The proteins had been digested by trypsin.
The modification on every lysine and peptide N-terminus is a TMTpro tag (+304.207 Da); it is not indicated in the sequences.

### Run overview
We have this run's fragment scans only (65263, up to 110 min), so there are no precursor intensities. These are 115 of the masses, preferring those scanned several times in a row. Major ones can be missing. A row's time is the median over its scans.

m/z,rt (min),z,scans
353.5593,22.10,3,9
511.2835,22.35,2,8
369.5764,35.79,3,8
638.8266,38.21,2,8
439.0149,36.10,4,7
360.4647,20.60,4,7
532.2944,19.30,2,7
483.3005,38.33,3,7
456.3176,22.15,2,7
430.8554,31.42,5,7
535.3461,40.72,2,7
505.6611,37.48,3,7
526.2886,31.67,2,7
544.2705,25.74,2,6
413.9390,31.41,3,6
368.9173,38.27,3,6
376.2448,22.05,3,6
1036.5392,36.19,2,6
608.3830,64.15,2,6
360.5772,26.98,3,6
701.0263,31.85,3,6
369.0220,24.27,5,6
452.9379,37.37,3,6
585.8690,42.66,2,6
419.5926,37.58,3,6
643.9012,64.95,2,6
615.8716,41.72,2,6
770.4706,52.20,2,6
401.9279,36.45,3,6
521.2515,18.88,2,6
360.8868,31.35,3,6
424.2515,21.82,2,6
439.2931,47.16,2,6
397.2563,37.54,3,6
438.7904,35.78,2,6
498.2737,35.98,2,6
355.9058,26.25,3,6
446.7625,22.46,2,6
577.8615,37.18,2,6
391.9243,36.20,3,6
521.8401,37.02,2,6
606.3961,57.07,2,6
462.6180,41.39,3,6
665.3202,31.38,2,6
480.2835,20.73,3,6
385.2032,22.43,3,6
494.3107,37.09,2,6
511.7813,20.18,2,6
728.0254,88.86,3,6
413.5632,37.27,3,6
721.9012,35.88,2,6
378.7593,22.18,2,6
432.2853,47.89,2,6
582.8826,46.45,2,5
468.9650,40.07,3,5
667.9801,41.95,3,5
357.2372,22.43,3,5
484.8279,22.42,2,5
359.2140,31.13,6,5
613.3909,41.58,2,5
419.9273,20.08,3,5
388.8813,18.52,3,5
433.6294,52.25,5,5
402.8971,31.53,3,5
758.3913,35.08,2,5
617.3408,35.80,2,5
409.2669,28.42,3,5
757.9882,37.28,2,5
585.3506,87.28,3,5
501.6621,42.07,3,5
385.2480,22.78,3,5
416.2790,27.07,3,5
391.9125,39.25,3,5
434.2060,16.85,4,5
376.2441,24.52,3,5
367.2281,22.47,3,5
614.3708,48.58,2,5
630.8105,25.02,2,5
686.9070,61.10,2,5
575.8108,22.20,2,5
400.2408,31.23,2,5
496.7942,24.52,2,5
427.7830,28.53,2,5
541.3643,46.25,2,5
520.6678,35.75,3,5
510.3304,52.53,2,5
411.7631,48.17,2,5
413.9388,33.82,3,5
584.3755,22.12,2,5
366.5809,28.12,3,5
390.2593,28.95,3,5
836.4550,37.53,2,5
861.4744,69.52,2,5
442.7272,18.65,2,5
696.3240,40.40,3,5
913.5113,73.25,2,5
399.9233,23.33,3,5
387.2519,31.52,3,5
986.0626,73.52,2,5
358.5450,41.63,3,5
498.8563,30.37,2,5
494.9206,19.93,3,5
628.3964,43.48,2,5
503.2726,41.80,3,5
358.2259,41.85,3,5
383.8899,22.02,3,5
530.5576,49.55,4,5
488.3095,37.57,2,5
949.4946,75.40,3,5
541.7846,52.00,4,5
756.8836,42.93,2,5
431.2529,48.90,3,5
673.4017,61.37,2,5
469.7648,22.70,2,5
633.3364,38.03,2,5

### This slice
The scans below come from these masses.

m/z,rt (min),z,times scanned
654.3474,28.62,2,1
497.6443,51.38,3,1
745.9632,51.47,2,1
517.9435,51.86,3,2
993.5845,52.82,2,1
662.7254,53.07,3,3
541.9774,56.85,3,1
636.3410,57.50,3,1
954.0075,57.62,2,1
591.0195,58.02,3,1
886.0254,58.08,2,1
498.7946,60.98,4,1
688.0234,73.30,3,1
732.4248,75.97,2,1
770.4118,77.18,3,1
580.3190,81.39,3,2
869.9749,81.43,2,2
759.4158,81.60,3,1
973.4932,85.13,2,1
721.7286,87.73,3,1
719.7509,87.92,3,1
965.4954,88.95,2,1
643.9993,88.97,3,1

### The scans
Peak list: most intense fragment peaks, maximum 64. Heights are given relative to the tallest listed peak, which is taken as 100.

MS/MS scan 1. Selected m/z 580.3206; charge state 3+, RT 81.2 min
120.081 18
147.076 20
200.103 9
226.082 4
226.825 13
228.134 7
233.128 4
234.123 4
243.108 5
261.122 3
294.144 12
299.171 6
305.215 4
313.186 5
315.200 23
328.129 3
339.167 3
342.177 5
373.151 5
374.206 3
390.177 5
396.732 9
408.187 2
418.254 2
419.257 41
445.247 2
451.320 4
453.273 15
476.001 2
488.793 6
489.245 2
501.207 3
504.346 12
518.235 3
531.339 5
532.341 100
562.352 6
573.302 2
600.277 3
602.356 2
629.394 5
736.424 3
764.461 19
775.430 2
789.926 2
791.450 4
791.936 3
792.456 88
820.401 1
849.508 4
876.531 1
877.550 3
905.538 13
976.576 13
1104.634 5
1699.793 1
What each peak is: 147.076 = y1 +Q, 294.144 = y2 +F, 408.187 = y3 +N, 419.257 = b1 +N, 532.341 = b2 +L, 629.394 = b3 +P, 792.456 = b4 +Y, 905.538 = b5 +I, 976.576 = b6 +A, 1104.634 = b7 +Q, 390.177 = y3-H2O, 518.235 = y4-H2O, 775.430 = b4-NH3, 504.346 = a2, 764.461 = a4, 877.550 = a5, 200.103 = AQ internal, 228.134 = QV internal, 233.128 = PY-CO internal, 243.108 = QN internal, 261.122 = PY internal, 299.171 = AQV internal, 313.186 = IAQ internal, 342.177 = VQN internal, 374.206 = LPY internal, 445.247 = PYIA internal, 489.245 = VQNF internal, 573.302 = PYIAQ internal, 120.081 = imm F, 305.215 = tag ion
Sequence: NLPYIAQVQNFQ [99%]

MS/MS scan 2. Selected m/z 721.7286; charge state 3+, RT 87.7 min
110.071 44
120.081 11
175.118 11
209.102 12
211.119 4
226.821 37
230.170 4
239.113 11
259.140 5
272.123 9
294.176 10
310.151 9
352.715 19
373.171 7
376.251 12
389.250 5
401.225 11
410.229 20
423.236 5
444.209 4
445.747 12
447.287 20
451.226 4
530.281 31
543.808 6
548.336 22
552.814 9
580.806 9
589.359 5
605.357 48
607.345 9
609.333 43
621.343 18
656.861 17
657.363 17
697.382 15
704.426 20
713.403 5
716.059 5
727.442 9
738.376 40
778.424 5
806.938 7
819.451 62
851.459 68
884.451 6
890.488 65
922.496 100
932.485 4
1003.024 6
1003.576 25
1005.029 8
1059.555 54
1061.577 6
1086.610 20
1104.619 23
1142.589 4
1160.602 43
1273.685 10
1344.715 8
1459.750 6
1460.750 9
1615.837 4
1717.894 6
What each peak is: 175.118 = y1 +R, 389.250 = y3 +IT, 609.333 = y5 +GY, 738.376 = y6 +E, 851.459 = y7 +I, 922.496 = y8 +A, 1059.555 = y9 +H, 530.281 = y9 2+, 1160.602 = y10 +T, 580.806 = y10 2+, 1273.685 = y11 +L, 1344.715 = y12 +A, 1459.750 = y13 +D, 1615.837 = y15 +GV, 376.251 = b1 +A, 447.287 = b2 +A, 548.336 = b3 +T, 605.357 = b4 +G, 704.426 = b5 +V, 819.451 = b6 +D, 890.488 = b7 +A, 1003.576 = b8 +L, 1104.619 = b9 +T, 621.343 = b10 2+ +H, 656.861 = b11 2+ +A, 713.403 = b12 2+ +I, 259.140 = y2-NH3, 1142.589 = y10-H2O, 1086.610 = b9-H2O, 209.102 = HA internal, 211.119 = TH-CO internal, 239.113 = TH internal, 272.123 = GVD internal, 310.151 = THA internal, 373.171 = TGVD internal, 423.236 = ALTH internal, 451.226 = HAIE internal, 110.071 = imm H, 657.363 = b11 2+ isotope, 1460.750 = y13 isotope
Sequence: AATGVDALTHAIEGYITR [99%]

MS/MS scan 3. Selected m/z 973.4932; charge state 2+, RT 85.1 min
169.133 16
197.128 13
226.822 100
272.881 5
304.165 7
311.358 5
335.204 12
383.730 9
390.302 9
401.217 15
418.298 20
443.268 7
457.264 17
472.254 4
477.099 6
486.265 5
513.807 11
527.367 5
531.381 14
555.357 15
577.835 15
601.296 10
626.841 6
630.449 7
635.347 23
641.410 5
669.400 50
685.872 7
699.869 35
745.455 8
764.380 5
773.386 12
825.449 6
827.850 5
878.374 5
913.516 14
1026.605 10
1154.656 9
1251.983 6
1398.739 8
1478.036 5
What each peak is: 304.165 = y2 +VW, 401.217 = y3 +P, 418.298 = b1 +L, 555.357 = b2 +H, 669.400 = b3 +N, 913.516 = b5 +PF, 1026.605 = b6 +L, 513.807 = b6 2+, 1154.656 = b7 +Q, 577.835 = b7 2+, 635.347 = b8 2+ +D, 1398.739 = b9 +E, 699.869 = b9 2+, 773.386 = b10 2+ +M(ox), 764.380 = b10-H2O 2+, 390.302 = a1, 527.367 = a2, 641.410 = a3, 169.133 = PV-CO internal, 197.128 = PV internal, 472.254 = NPFL internal, 601.296 = PFLQD internal
Sequence: LHNPFLQDEM(ox)PVW [99%]

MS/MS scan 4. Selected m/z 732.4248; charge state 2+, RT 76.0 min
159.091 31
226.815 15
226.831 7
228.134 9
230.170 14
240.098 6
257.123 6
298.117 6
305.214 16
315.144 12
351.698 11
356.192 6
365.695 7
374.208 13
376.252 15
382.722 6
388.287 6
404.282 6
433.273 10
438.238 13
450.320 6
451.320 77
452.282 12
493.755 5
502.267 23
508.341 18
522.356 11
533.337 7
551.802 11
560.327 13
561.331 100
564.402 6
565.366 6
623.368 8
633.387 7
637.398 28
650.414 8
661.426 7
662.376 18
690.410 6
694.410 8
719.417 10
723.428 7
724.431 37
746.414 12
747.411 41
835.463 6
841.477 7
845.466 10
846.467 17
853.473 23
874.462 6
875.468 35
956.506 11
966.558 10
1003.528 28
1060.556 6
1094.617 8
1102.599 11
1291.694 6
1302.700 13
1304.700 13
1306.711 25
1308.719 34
What each peak is: 451.320 = y1 +K, 508.341 = y2 +G, 623.368 = y3 +N(deam), 452.282 = b1 +F, 565.366 = b2 +I, 694.410 = b3 +E, 841.477 = b4 +F, 956.506 = b5 +N(deam), 305.214 = tag ion
Sequence: FIEFN(deam)GK [99%]

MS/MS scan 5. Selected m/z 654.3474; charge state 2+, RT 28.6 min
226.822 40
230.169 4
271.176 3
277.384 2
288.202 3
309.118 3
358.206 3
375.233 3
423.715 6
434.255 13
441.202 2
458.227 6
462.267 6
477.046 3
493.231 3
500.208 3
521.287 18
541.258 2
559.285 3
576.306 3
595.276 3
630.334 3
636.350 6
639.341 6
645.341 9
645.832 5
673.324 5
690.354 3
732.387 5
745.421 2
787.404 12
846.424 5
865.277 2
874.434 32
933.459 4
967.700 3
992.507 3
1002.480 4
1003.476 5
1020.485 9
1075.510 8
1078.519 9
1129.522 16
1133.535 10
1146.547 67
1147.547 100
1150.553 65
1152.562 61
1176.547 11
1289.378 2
What each peak is: 288.202 = y2 +IR, 375.233 = y3 +S, 462.267 = y4 +S, 576.306 = y5 +N, 690.354 = y6 +N, 787.404 = y7 +P, 874.434 = y8 +S, 434.255 = b1 +E, 521.287 = b2 +S, 732.387 = b4 +PN, 846.424 = b5 +N, 933.459 = b6 +S, 1020.485 = b7 +S, 271.176 = y2-NH3, 358.206 = y3-NH3, 559.285 = y5-NH3, 673.324 = y6-NH3, 1002.480 = b7-H2O, 1003.476 = b7-NH3, 645.341 = precursor-H2O 2+, 645.832 = precursor-NH3 2+, 500.208 = PNNSS internal
Sequence: ESPNNSSIR [99%]

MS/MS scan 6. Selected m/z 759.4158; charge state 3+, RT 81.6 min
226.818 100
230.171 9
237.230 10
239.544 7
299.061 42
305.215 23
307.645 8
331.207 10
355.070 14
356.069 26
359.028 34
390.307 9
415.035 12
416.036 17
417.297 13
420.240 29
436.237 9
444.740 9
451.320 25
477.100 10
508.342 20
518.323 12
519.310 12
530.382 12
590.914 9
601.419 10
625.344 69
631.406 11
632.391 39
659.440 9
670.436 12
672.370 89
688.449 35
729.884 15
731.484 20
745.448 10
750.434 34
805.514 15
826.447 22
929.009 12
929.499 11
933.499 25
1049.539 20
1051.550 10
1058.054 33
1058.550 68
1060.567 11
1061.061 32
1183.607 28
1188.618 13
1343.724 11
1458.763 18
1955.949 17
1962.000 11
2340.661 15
What each peak is: 331.207 = y3 +GVR, 625.344 = y5 +FF, 1343.724 = y9, 672.370 = y9 2+, 1458.763 = y10 +N(deam), 729.884 = y10 2+, 929.009 = y13 2+ +VIW, 420.240 = b1 +D, 519.310 = b2 +V, 632.391 = b3 +I, 933.499 = b5 +WN(deam), 826.447 = b9 2+, 1051.550 = b13 2+, 305.215 = tag ion
Sequence: DVIWN(deam)GNKDFFGVR [99%]

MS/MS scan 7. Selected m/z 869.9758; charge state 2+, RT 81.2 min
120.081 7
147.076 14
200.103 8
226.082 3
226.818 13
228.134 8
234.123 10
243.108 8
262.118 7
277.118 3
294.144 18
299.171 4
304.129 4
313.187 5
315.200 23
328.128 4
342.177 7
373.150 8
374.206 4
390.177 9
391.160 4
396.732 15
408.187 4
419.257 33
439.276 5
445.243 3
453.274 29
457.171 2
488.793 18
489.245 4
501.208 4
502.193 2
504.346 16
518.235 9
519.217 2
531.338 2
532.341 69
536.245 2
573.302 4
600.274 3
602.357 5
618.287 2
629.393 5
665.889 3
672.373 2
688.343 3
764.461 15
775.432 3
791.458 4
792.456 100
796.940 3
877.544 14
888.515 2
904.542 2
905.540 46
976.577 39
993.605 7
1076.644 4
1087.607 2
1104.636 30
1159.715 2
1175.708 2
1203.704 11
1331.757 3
Same neutral mass as scan 1, in a different charge state and at about the same time. Shared peaks include that scan's b3, b4, b5, b6, b7, y1, y2 and y3.
What each peak is: 147.076 = y1 +Q, 294.144 = y2 +F, 408.187 = y3 +N, 536.245 = y4 +Q, 419.257 = b1 +N, 532.341 = b2 +L, 629.393 = b3 +P, 792.456 = b4 +Y, 905.540 = b5 +I, 976.577 = b6 +A, 1104.636 = b7 +Q, 1203.704 = b8 +V, 1331.757 = b9 +Q, 277.118 = y2-NH3, 390.177 = y3-H2O, 391.160 = y3-NH3, 518.235 = y4-H2O, 519.217 = y4-NH3, 618.287 = y5-NH3, 775.432 = b4-NH3, 888.515 = b5-NH3, 1087.607 = b7-NH3, 504.346 = a2, 764.461 = a4, 877.544 = a5, 1076.644 = a7, 1175.708 = a8, 200.103 = AQ internal, 228.134 = QV internal, 234.123 = NF-CO internal, 243.108 = QN internal, 262.118 = NF internal, 299.171 = AQV internal, 313.187 = IAQ internal, 342.177 = VQN internal, 374.206 = LPY internal, 445.243 = PYIA internal, 489.245 = VQNF internal, 573.302 = PYIAQ internal, 672.373 = PYIAQV internal, 120.081 = imm F
Sequence: NLPYIAQVQNFQ [99%]

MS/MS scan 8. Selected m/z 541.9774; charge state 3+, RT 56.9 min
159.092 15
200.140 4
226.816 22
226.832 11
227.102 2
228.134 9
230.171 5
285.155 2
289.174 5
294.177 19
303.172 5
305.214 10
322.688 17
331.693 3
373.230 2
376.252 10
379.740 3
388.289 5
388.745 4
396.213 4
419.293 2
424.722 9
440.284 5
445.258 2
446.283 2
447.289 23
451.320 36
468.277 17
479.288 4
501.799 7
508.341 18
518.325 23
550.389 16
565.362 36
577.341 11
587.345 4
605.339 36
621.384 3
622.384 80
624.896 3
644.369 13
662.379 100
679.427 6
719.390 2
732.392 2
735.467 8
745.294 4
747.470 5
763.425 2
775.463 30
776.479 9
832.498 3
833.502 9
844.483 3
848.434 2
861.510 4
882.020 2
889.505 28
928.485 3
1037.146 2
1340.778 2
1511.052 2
What each peak is: 451.320 = y1 +K, 550.389 = y2 +V, 679.427 = y3 +E, 776.479 = y4 +P, 388.745 = y4 2+, 833.502 = y5 +G, 468.277 = b1 +Y, 605.339 = b2 +H, 303.172 = b2 2+, 396.213 = b3 2+ +W, 848.434 = b4 +G, 424.722 = b4 2+, 379.740 = y4-H2O 2+, 440.284 = a1, 577.341 = a2, 763.425 = a3, 159.092 = imm W, 305.214 = tag ion
Sequence: YHWGPEVK [99%]
Likely co-fragmented peptide: AAASGLNLGGGK, 3+, precursor 541.99. Ions: 447.289 = b2, 508.341 = y2, 518.325 = b3, 565.362 = y3, 622.384 = y4, 662.379 = b5, 735.467 = y5, 775.463 = b6, 889.505 = b7

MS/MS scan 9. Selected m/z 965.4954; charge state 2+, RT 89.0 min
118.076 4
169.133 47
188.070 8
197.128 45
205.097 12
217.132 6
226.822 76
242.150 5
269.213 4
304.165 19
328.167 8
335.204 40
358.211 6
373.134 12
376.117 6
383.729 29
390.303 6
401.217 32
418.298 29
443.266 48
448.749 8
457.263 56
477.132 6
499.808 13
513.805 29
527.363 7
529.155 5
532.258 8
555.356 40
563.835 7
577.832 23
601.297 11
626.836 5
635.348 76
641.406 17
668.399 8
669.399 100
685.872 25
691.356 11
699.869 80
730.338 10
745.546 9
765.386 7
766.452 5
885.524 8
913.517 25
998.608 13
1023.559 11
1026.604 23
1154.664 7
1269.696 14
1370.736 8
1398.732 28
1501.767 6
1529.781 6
Against scan 3, the neutral mass is about 16.00 Da lighter. The peaks in common include that scan's b6 2+, b7, b7 2+, b8 2+, b9, b9 2+, y2 and y3. Moved by the same mass, divided by the ion's charge: that scan's b10 2+ to 765.386.
What each peak is: 205.097 = y1 +W, 304.165 = y2 +V, 401.217 = y3 +P, 532.258 = y4 +M, 418.298 = b1 +L, 555.356 = b2 +H, 669.399 = b3 +N, 766.452 = b4 +P, 913.517 = b5 +F, 1026.604 = b6 +L, 513.805 = b6 2+, 1154.664 = b7 +Q, 577.832 = b7 2+, 1269.696 = b8 +D, 635.348 = b8 2+, 1398.732 = b9 +E, 699.869 = b9 2+, 1529.781 = b10 +M, 765.386 = b10 2+, 626.836 = b8-NH3 2+, 691.356 = b9-NH3 2+, 390.303 = a1, 527.363 = a2, 641.406 = a3, 885.524 = a5, 998.608 = a6, 1370.736 = a9, 1501.767 = a10, 169.133 = PV-CO internal, 197.128 = PV internal, 242.150 = LQ internal, 328.167 = MPV internal, 358.211 = PFL internal, 373.134 = QDE internal, 376.117 = DEM internal, 601.297 = PFLQD internal, 730.338 = PFLQDE internal
Sequence: LHNPFLQDEMPVW [99%]

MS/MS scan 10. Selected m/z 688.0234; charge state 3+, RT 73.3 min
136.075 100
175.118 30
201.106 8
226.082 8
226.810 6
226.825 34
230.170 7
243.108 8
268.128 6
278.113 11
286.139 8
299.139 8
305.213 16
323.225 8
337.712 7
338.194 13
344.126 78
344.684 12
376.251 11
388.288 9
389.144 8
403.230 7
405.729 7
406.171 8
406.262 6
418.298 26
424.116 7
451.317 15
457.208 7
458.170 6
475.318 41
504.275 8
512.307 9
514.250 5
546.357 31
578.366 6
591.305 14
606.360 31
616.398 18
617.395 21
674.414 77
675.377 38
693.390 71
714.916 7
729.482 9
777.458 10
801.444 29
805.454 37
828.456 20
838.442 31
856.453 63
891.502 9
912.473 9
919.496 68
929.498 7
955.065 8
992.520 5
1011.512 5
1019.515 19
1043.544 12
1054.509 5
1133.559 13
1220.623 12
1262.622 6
What each peak is: 175.118 = y1 +R, 403.230 = y3 +ID, 504.275 = y4 +T, 591.305 = y5 +S, 344.684 = y6 2+ +P, 801.444 = y7 +L, 929.498 = y8 +Q, 1043.544 = y9 +N, 418.298 = b1 +I, 475.318 = b2 +G, 606.360 = b3 +M, 693.390 = b4 +S, 856.453 = b5 +Y, 1019.515 = b6 +Y, 1133.559 = b7 +N, 912.473 = y8-NH3, 675.377 = b4-H2O, 838.442 = b5-H2O, 578.366 = a3, 828.456 = a5, 243.108 = NQ internal, 268.128 = PST-H2O internal, 278.113 = YN internal, 286.139 = PST internal, 406.171 = YNQ internal, 514.250 = PSTID internal, 136.075 = imm Y, 305.213 = tag ion
Sequence: IGMSYYNQLPSTIDR [99%]

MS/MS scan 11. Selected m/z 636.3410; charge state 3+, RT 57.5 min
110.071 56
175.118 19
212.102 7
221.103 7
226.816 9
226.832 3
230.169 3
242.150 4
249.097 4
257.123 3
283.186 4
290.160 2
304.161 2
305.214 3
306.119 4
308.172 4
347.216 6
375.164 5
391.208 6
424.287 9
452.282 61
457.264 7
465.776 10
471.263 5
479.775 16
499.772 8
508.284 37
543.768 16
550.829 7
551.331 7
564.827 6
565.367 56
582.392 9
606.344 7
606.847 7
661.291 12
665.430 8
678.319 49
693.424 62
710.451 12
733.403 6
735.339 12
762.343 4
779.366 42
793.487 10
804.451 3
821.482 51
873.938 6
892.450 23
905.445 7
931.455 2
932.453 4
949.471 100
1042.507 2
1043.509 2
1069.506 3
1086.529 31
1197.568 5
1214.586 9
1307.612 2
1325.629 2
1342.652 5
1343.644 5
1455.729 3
What each peak is: 175.118 = y1 +R, 304.161 = y2 +E, 678.319 = y5 +PNY, 779.366 = y6 +T, 892.450 = y7 +I, 949.471 = y8 +G, 1086.529 = y9 +H, 543.768 = y9 2+, 1214.586 = y10 +Q, 1342.652 = y11 +Q, 1455.729 = y12 +L, 452.282 = b1 +F, 565.367 = b2 +L, 693.424 = b3 +Q, 821.482 = b4 +Q, 479.775 = b5 2+ +H, 508.284 = b6 2+ +G, 564.827 = b7 2+ +I, 661.291 = y5-NH3, 762.343 = y6-NH3, 931.455 = y8-H2O, 932.453 = y8-NH3, 1069.506 = y9-NH3, 1197.568 = y10-NH3, 1325.629 = y11-NH3, 804.451 = b4-NH3, 471.263 = b5-NH3 2+, 499.772 = b6-NH3 2+, 606.344 = b8-H2O 2+, 424.287 = a1, 665.430 = a3, 793.487 = a4, 212.102 = PN internal, 242.150 = LQ internal, 257.123 = QQ internal, 308.172 = HGI internal, 375.164 = PNY internal, 110.071 = imm H, 305.214 = tag ion, 606.847 = b8-H2O 2+ isotope, 1343.644 = y11 isotope
Sequence: FLQQHGITPNYER [99%]

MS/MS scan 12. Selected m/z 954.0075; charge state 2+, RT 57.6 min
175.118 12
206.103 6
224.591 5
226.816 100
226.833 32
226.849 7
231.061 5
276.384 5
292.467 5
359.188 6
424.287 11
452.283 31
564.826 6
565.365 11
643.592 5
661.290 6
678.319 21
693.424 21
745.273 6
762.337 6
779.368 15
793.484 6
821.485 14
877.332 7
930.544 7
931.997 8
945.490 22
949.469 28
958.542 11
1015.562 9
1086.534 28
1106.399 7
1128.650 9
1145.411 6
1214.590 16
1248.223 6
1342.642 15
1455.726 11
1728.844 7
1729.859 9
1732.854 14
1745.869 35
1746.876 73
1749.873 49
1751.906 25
Same neutral mass as scan 11, at another charge and at about the same time. Shared peaks include scan 11's y1, y5, y6, y8, y9, y10, y11 and y12.
What each peak is: 175.118 = y1 +R, 678.319 = y5, 779.368 = y6 +T, 949.469 = y8 +GI, 1086.534 = y9 +H, 1214.590 = y10 +Q, 1342.642 = y11 +Q, 1455.726 = y12 +L, 452.283 = b1 +F, 565.365 = b2 +L, 693.424 = b3 +Q, 821.485 = b4 +Q, 958.542 = b5 +H, 1015.562 = b6 +G, 1128.650 = b7 +I, 564.826 = b7 2+, 661.290 = y5-NH3, 762.337 = y6-NH3, 424.287 = a1, 793.484 = a4, 930.544 = a5, 945.490 = precursor-NH3 2+
Sequence: FLQQHGITPNYER [99%]

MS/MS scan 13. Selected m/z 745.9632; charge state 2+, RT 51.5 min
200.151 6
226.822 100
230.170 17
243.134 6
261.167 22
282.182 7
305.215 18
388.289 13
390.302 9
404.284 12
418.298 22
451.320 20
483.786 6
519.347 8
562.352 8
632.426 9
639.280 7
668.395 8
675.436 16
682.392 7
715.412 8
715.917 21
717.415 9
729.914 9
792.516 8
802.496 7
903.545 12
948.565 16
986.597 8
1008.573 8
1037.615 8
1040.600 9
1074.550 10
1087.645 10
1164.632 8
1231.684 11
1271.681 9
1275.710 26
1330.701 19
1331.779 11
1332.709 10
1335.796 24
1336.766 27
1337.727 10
What each peak is: 451.320 = y1 +K, 717.415 = y3 +EH, 986.597 = y6 +GIV, 1087.645 = y7 +T, 404.284 = b1 +V, 562.352 = b3 +TG, 675.436 = b4 +I, 903.545 = b6 +VE, 1040.600 = b7 +H, 305.215 = tag ion
Sequence: VTGIVEHK [99%]

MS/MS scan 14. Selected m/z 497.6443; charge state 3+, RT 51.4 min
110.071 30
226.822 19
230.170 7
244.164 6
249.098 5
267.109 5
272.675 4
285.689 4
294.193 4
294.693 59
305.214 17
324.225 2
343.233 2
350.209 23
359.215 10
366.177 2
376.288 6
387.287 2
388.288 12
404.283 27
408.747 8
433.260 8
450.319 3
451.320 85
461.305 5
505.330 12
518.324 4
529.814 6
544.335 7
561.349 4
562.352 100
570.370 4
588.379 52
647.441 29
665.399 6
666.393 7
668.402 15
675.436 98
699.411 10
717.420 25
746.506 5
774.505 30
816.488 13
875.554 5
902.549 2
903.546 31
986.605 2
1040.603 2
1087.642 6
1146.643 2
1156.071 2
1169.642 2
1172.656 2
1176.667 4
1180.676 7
The same neutral mass as scan 13, in a different charge state and at about the same time. Recurring here: that scan's b1, b3, b4, b6, b7, y1, y3 and y7.
What each peak is: 451.320 = y1 +K, 588.379 = y2 +H, 294.693 = y2 2+, 717.420 = y3 +E, 359.215 = y3 2+, 816.488 = y4 +V, 408.747 = y4 2+, 1087.642 = y7 +TGI, 404.283 = b1 +V, 505.330 = b2 +T, 562.352 = b3 +G, 675.436 = b4 +I, 774.505 = b5 +V, 903.546 = b6 +E, 1040.603 = b7 +H, 570.370 = y2-H2O, 699.411 = y3-H2O, 350.209 = y3-H2O 2+, 376.288 = a1, 647.441 = a4, 746.506 = a5, 875.554 = a6, 249.098 = EH-H2O internal, 267.109 = EH internal, 366.177 = VEH internal, 110.071 = imm H, 305.214 = tag ion
Sequence: VTGIVEHK [99%]

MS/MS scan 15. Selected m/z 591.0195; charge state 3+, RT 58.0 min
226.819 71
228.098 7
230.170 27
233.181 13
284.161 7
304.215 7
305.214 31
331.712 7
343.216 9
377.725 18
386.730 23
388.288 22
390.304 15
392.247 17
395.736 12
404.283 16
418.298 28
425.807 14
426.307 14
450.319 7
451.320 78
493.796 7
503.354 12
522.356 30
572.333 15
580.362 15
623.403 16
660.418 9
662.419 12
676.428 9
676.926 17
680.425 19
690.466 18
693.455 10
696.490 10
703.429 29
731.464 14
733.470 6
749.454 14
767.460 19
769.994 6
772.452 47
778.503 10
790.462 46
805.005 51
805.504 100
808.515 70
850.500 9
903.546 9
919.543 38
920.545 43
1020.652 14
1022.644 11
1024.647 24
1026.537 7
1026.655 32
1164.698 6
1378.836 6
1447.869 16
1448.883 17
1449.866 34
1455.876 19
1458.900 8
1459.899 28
What each peak is: 451.320 = y1 +K, 522.356 = y2 +A, 623.403 = y3 +T, 680.425 = y4 +G, 767.460 = y5 +S, 392.247 = b1 +S, 703.429 = b4 +PTI, 790.462 = b5 +S, 903.546 = b6 +I, 662.419 = y4-H2O, 331.712 = y4-H2O 2+, 749.454 = y5-H2O, 850.500 = y6-H2O, 572.333 = b3-H2O, 772.452 = b5-H2O, 305.214 = tag ion
Sequence: SPTISITSGTAK [99%]

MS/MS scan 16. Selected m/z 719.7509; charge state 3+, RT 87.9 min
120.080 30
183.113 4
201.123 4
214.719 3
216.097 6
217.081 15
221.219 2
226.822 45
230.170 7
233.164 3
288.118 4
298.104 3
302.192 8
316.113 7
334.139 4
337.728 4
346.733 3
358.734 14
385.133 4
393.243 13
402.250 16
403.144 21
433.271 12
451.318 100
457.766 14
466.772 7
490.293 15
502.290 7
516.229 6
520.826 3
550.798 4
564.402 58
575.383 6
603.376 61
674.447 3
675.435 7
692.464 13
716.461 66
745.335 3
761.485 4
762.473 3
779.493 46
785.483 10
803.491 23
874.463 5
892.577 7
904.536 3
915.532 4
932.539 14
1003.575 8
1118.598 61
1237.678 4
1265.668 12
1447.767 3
What each peak is: 451.318 = y1 +K, 564.402 = y2 +I, 692.464 = y3 +Q, 346.733 = y3 2+, 779.493 = y4 +S, 892.577 = y5 +L, 433.271 = b1 +Q, 490.293 = b2 +G, 603.376 = b3 +L, 716.461 = b4 +L, 803.491 = b5 +S, 932.539 = b6 +E, 1003.575 = b7 +A, 1118.598 = b8 +D, 1265.668 = b9 +F, 674.447 = y3-H2O, 675.435 = y3-NH3, 761.485 = y4-H2O, 762.473 = y4-NH3, 785.483 = b5-H2O, 1447.767 = b11-H2O, 575.383 = a3, 904.536 = a6, 1237.678 = a9, 183.113 = LS-H2O internal, 201.123 = LS internal, 216.097 = SQ internal, 217.081 = SE internal, 288.118 = SEA internal, 298.104 = EAD-H2O internal, 316.113 = EAD internal, 334.139 = ADF internal, 403.144 = SEAD internal, 120.080 = imm F
Sequence: QGLLSEADFLSQIK [99%]

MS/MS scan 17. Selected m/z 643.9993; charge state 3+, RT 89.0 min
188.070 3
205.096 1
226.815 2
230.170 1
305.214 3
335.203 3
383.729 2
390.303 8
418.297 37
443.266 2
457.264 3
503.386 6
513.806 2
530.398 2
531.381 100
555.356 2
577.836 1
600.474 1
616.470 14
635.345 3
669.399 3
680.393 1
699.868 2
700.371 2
Same neutral mass as scan 9, at another charge and at about the same time. Shared peaks include scan 9's b1, b2, b3, b6 2+, b7 2+, b8 2+, b9 2+ and y1.
What each peak is: 205.096 = y1 +W, 418.297 = b1 +L, 555.356 = b2 +H, 669.399 = b3 +N, 335.203 = b3 2+, 383.729 = b4 2+ +P, 457.264 = b5 2+ +F, 513.806 = b6 2+ +L, 577.836 = b7 2+ +Q, 635.345 = b8 2+ +D, 699.868 = b9 2+ +E, 390.303 = a1, 305.214 = tag ion, 700.371 = b9 2+ isotope
Sequence: LHNPFLQDEMPVW [99%]

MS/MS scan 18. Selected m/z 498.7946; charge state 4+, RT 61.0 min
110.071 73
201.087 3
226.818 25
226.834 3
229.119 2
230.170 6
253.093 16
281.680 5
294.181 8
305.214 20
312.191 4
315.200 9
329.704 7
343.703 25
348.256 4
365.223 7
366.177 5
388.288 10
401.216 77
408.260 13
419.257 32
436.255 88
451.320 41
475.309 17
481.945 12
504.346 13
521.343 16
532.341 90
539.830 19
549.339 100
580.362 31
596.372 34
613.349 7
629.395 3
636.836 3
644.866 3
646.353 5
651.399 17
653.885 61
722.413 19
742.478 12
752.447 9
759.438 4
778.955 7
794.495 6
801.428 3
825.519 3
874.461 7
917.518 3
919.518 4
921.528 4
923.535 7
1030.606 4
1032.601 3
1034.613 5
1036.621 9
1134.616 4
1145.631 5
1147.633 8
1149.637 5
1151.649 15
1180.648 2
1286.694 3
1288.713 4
What each peak is: 451.320 = y1 +K, 475.309 = y6 2+, 539.830 = y7 2+ +E, 596.372 = y8 2+ +L, 653.885 = y9 2+ +D, 722.413 = y10 2+ +H, 481.945 = y10 3+, 778.955 = y11 2+ +I, 436.255 = b1 +M, 549.339 = b2 +I, 343.703 = b3 2+ +H, 801.428 = b4 +D, 401.216 = b4 2+, 636.836 = b9 2+, 408.260 = a1, 521.343 = a2, 201.087 = EA internal, 229.119 = DL internal, 253.093 = HD internal, 366.177 = IHD internal, 110.071 = imm H, 305.214 = tag ion
Sequence: MIHDLEATGIRK [99%]
Likely co-fragmented peptide: NLPLTAEK, 3+, precursor 498.64. Ions: 532.341 = b2, 580.362 = y2, 629.395 = b3, 651.399 = y3, 742.478 = b4, 752.447 = y4

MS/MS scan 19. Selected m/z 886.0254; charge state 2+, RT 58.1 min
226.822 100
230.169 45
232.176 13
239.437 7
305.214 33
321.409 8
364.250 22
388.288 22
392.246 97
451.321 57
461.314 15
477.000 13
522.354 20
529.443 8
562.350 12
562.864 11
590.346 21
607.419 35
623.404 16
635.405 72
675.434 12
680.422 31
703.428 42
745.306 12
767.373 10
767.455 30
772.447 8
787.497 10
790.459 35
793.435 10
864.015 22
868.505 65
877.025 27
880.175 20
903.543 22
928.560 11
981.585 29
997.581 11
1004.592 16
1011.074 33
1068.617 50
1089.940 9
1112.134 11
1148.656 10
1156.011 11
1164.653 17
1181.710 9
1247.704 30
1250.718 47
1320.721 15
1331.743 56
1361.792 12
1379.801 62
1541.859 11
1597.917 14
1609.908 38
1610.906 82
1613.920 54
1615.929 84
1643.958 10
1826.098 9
The same neutral mass as scan 15, in a different charge state and at about the same time. Recurring here: scan 15's b4, b5, b6, y1, y2, y3, y4 and y5.
What each peak is: 451.321 = y1 +K, 522.354 = y2 +A, 623.404 = y3 +T, 680.422 = y4 +G, 767.455 = y5 +S, 868.505 = y6 +T, 981.585 = y7 +I, 1068.617 = y8 +S, 1181.710 = y9 +I, 1379.801 = y11 +PT, 392.246 = b1 +S, 590.346 = b3 +PT, 703.428 = b4 +I, 790.459 = b5 +S, 903.543 = b6 +I, 1004.592 = b7 +T, 1148.656 = b9 +SG, 1320.721 = b11 +TA, 1361.792 = y11-H2O, 772.447 = b5-H2O, 364.250 = a1, 562.350 = a3, 675.434 = a4, 877.025 = precursor-H2O 2+, 305.214 = tag ion
Sequence: SPTISITSGTAK [99%]

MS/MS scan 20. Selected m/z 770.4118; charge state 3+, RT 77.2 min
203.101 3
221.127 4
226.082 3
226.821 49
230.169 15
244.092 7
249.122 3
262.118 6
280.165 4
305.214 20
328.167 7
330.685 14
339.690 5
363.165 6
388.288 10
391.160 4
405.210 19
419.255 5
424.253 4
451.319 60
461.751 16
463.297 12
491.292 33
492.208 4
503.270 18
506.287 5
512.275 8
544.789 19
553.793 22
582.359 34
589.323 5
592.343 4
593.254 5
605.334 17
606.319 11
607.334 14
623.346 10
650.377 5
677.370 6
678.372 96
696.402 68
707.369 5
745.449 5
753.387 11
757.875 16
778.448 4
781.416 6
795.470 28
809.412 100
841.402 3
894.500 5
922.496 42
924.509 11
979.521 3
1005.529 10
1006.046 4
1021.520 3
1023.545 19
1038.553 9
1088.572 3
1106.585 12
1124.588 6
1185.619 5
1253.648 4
What each peak is: 451.319 = y1 +K, 582.359 = y2 +M, 696.402 = y3 +N, 795.470 = y4 +V, 924.509 = y5 +E, 1038.553 = y6 +N, 1185.619 = y7 +F, 419.255 = b1 +N, 506.287 = b2 +S, 607.334 = b3 +T, 678.372 = b4 +A, 809.412 = b5 +M, 922.496 = b6 +L, 1023.545 = b7 +T, 1124.588 = b8 +T, 778.448 = y4-NH3, 1021.520 = y6-NH3, 589.323 = b3-H2O, 1005.529 = b7-H2O, 1106.585 = b8-H2O, 1253.648 = b9-H2O, 650.377 = a4, 781.416 = a5, 894.500 = a6, 203.101 = TT internal, 221.127 = TF-CO internal, 226.082 = NE-H2O internal, 244.092 = NE internal, 249.122 = TF internal, 262.118 = FN internal, 363.165 = TFN internal, 391.160 = FNE internal, 492.208 = TFNE internal, 305.214 = tag ion
Sequence: NSTAMLTTFNEVNMK [99%]

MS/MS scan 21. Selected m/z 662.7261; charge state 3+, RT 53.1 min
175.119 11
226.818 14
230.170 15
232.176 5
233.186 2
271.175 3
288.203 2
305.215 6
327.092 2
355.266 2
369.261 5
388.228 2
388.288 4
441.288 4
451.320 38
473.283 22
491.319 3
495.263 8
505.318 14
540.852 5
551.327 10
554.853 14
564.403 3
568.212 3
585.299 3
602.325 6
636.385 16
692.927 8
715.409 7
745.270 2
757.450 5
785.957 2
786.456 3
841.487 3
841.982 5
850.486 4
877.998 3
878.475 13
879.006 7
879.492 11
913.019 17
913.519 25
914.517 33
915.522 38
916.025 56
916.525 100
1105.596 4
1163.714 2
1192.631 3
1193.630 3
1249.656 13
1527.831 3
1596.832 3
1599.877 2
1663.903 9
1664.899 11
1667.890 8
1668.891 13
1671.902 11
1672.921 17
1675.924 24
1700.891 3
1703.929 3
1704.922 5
What each peak is: 175.119 = y1 +R, 288.203 = y2 +L, 473.283 = y4 +GQ, 602.325 = y5 +E, 715.409 = y6 +I, 878.475 = y7 +Y, 1105.596 = y9 +QV, 1192.631 = y10 +S, 1249.656 = y11 +G, 369.261 = b1 2+ +K, 441.288 = b3 2+ +GS, 505.318 = b4 2+ +Q, 554.853 = b5 2+ +V, 636.385 = b6 2+ +Y, 692.927 = b7 2+ +I, 757.450 = b8 2+ +E, 785.957 = b9 2+ +G, 271.175 = y2-NH3, 585.299 = y5-NH3, 305.215 = tag ion, 786.456 = b9 2+ isotope, 1193.630 = y10 isotope
Sequence: KGSQVYIEGQLR [99%]

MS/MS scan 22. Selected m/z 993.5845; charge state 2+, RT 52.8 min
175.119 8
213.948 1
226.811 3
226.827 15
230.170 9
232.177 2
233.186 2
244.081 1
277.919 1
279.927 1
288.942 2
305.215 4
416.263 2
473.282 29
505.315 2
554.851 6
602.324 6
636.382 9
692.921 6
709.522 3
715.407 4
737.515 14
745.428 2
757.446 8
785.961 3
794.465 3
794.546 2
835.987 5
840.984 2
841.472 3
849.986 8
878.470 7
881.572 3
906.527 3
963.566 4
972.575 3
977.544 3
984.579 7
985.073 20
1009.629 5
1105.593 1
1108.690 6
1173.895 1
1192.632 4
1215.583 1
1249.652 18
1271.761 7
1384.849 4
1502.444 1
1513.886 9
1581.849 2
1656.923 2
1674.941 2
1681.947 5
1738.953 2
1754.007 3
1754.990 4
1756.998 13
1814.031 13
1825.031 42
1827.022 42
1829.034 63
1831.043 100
Same neutral mass as scan 21, in a different charge state and at about the same time. Shared peaks include scan 21's y1, y4, y5, y6, y7, y9, y10 and y11.
What each peak is: 175.119 = y1 +R, 416.263 = y3 +QL, 473.282 = y4 +G, 602.324 = y5 +E, 715.407 = y6 +I, 878.470 = y7 +Y, 977.544 = y8 +V, 1105.593 = y9 +Q, 1192.632 = y10 +S, 1249.652 = y11 +G, 737.515 = b1 +K, 794.546 = b2 +G, 881.572 = b3 +S, 1009.629 = b4 +Q, 1108.690 = b5 +V, 1271.761 = b6 +Y, 636.382 = b6 2+, 1384.849 = b7 +I, 692.921 = b7 2+, 1513.886 = b8 +E, 757.446 = b8 2+, 785.961 = b9 2+ +G, 849.986 = b10 2+ +Q, 906.527 = b11 2+ +L, 1681.947 = b10-NH3, 840.984 = b10-H2O 2+, 841.472 = b10-NH3 2+, 709.522 = a1, 984.579 = precursor-H2O 2+, 985.073 = precursor-NH3 2+, 305.215 = tag ion
Sequence: KGSQVYIEGQLR [99%]

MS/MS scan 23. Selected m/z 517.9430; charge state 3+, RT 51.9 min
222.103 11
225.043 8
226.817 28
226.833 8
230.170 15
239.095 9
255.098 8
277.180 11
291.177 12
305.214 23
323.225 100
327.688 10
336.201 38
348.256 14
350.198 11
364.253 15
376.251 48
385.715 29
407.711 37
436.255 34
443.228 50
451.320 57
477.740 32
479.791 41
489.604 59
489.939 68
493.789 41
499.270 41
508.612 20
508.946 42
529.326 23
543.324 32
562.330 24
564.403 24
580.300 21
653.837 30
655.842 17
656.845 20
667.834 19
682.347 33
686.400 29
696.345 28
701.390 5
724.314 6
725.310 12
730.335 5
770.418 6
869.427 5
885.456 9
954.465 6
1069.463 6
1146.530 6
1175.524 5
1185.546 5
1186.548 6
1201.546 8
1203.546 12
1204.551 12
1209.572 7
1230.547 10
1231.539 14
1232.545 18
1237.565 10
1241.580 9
What each peak is: none made
Sequence: not identified

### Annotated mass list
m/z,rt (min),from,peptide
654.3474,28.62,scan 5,ESPNNSSIR
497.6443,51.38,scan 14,VTGIVEHK
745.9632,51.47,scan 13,VTGIVEHK
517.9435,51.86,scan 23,unlabelled
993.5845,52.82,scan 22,KGSQVYIEGQLR
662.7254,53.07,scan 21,KGSQVYIEGQLR
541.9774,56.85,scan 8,YHWGPEVK
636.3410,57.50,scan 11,FLQQHGITPNYER
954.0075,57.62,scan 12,FLQQHGITPNYER
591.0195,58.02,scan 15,SPTISITSGTAK
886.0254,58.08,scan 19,SPTISITSGTAK
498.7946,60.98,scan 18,MIHDLEATGIRK
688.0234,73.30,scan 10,IGMSYYNQLPSTIDR
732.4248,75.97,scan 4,FIEFN(deam)GK
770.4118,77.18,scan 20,NSTAMLTTFNEVNMK
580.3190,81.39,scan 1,NLPYIAQVQNFQ
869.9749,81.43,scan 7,NLPYIAQVQNFQ
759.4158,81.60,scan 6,DVIWN(deam)GNKDFFGVR
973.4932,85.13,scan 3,LHNPFLQDEM(ox)PVW
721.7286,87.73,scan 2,AATGVDALTHAIEGYITR
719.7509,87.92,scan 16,QGLLSEADFLSQIK
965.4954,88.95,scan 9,LHNPFLQDEMPVW
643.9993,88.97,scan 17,LHNPFLQDEMPVW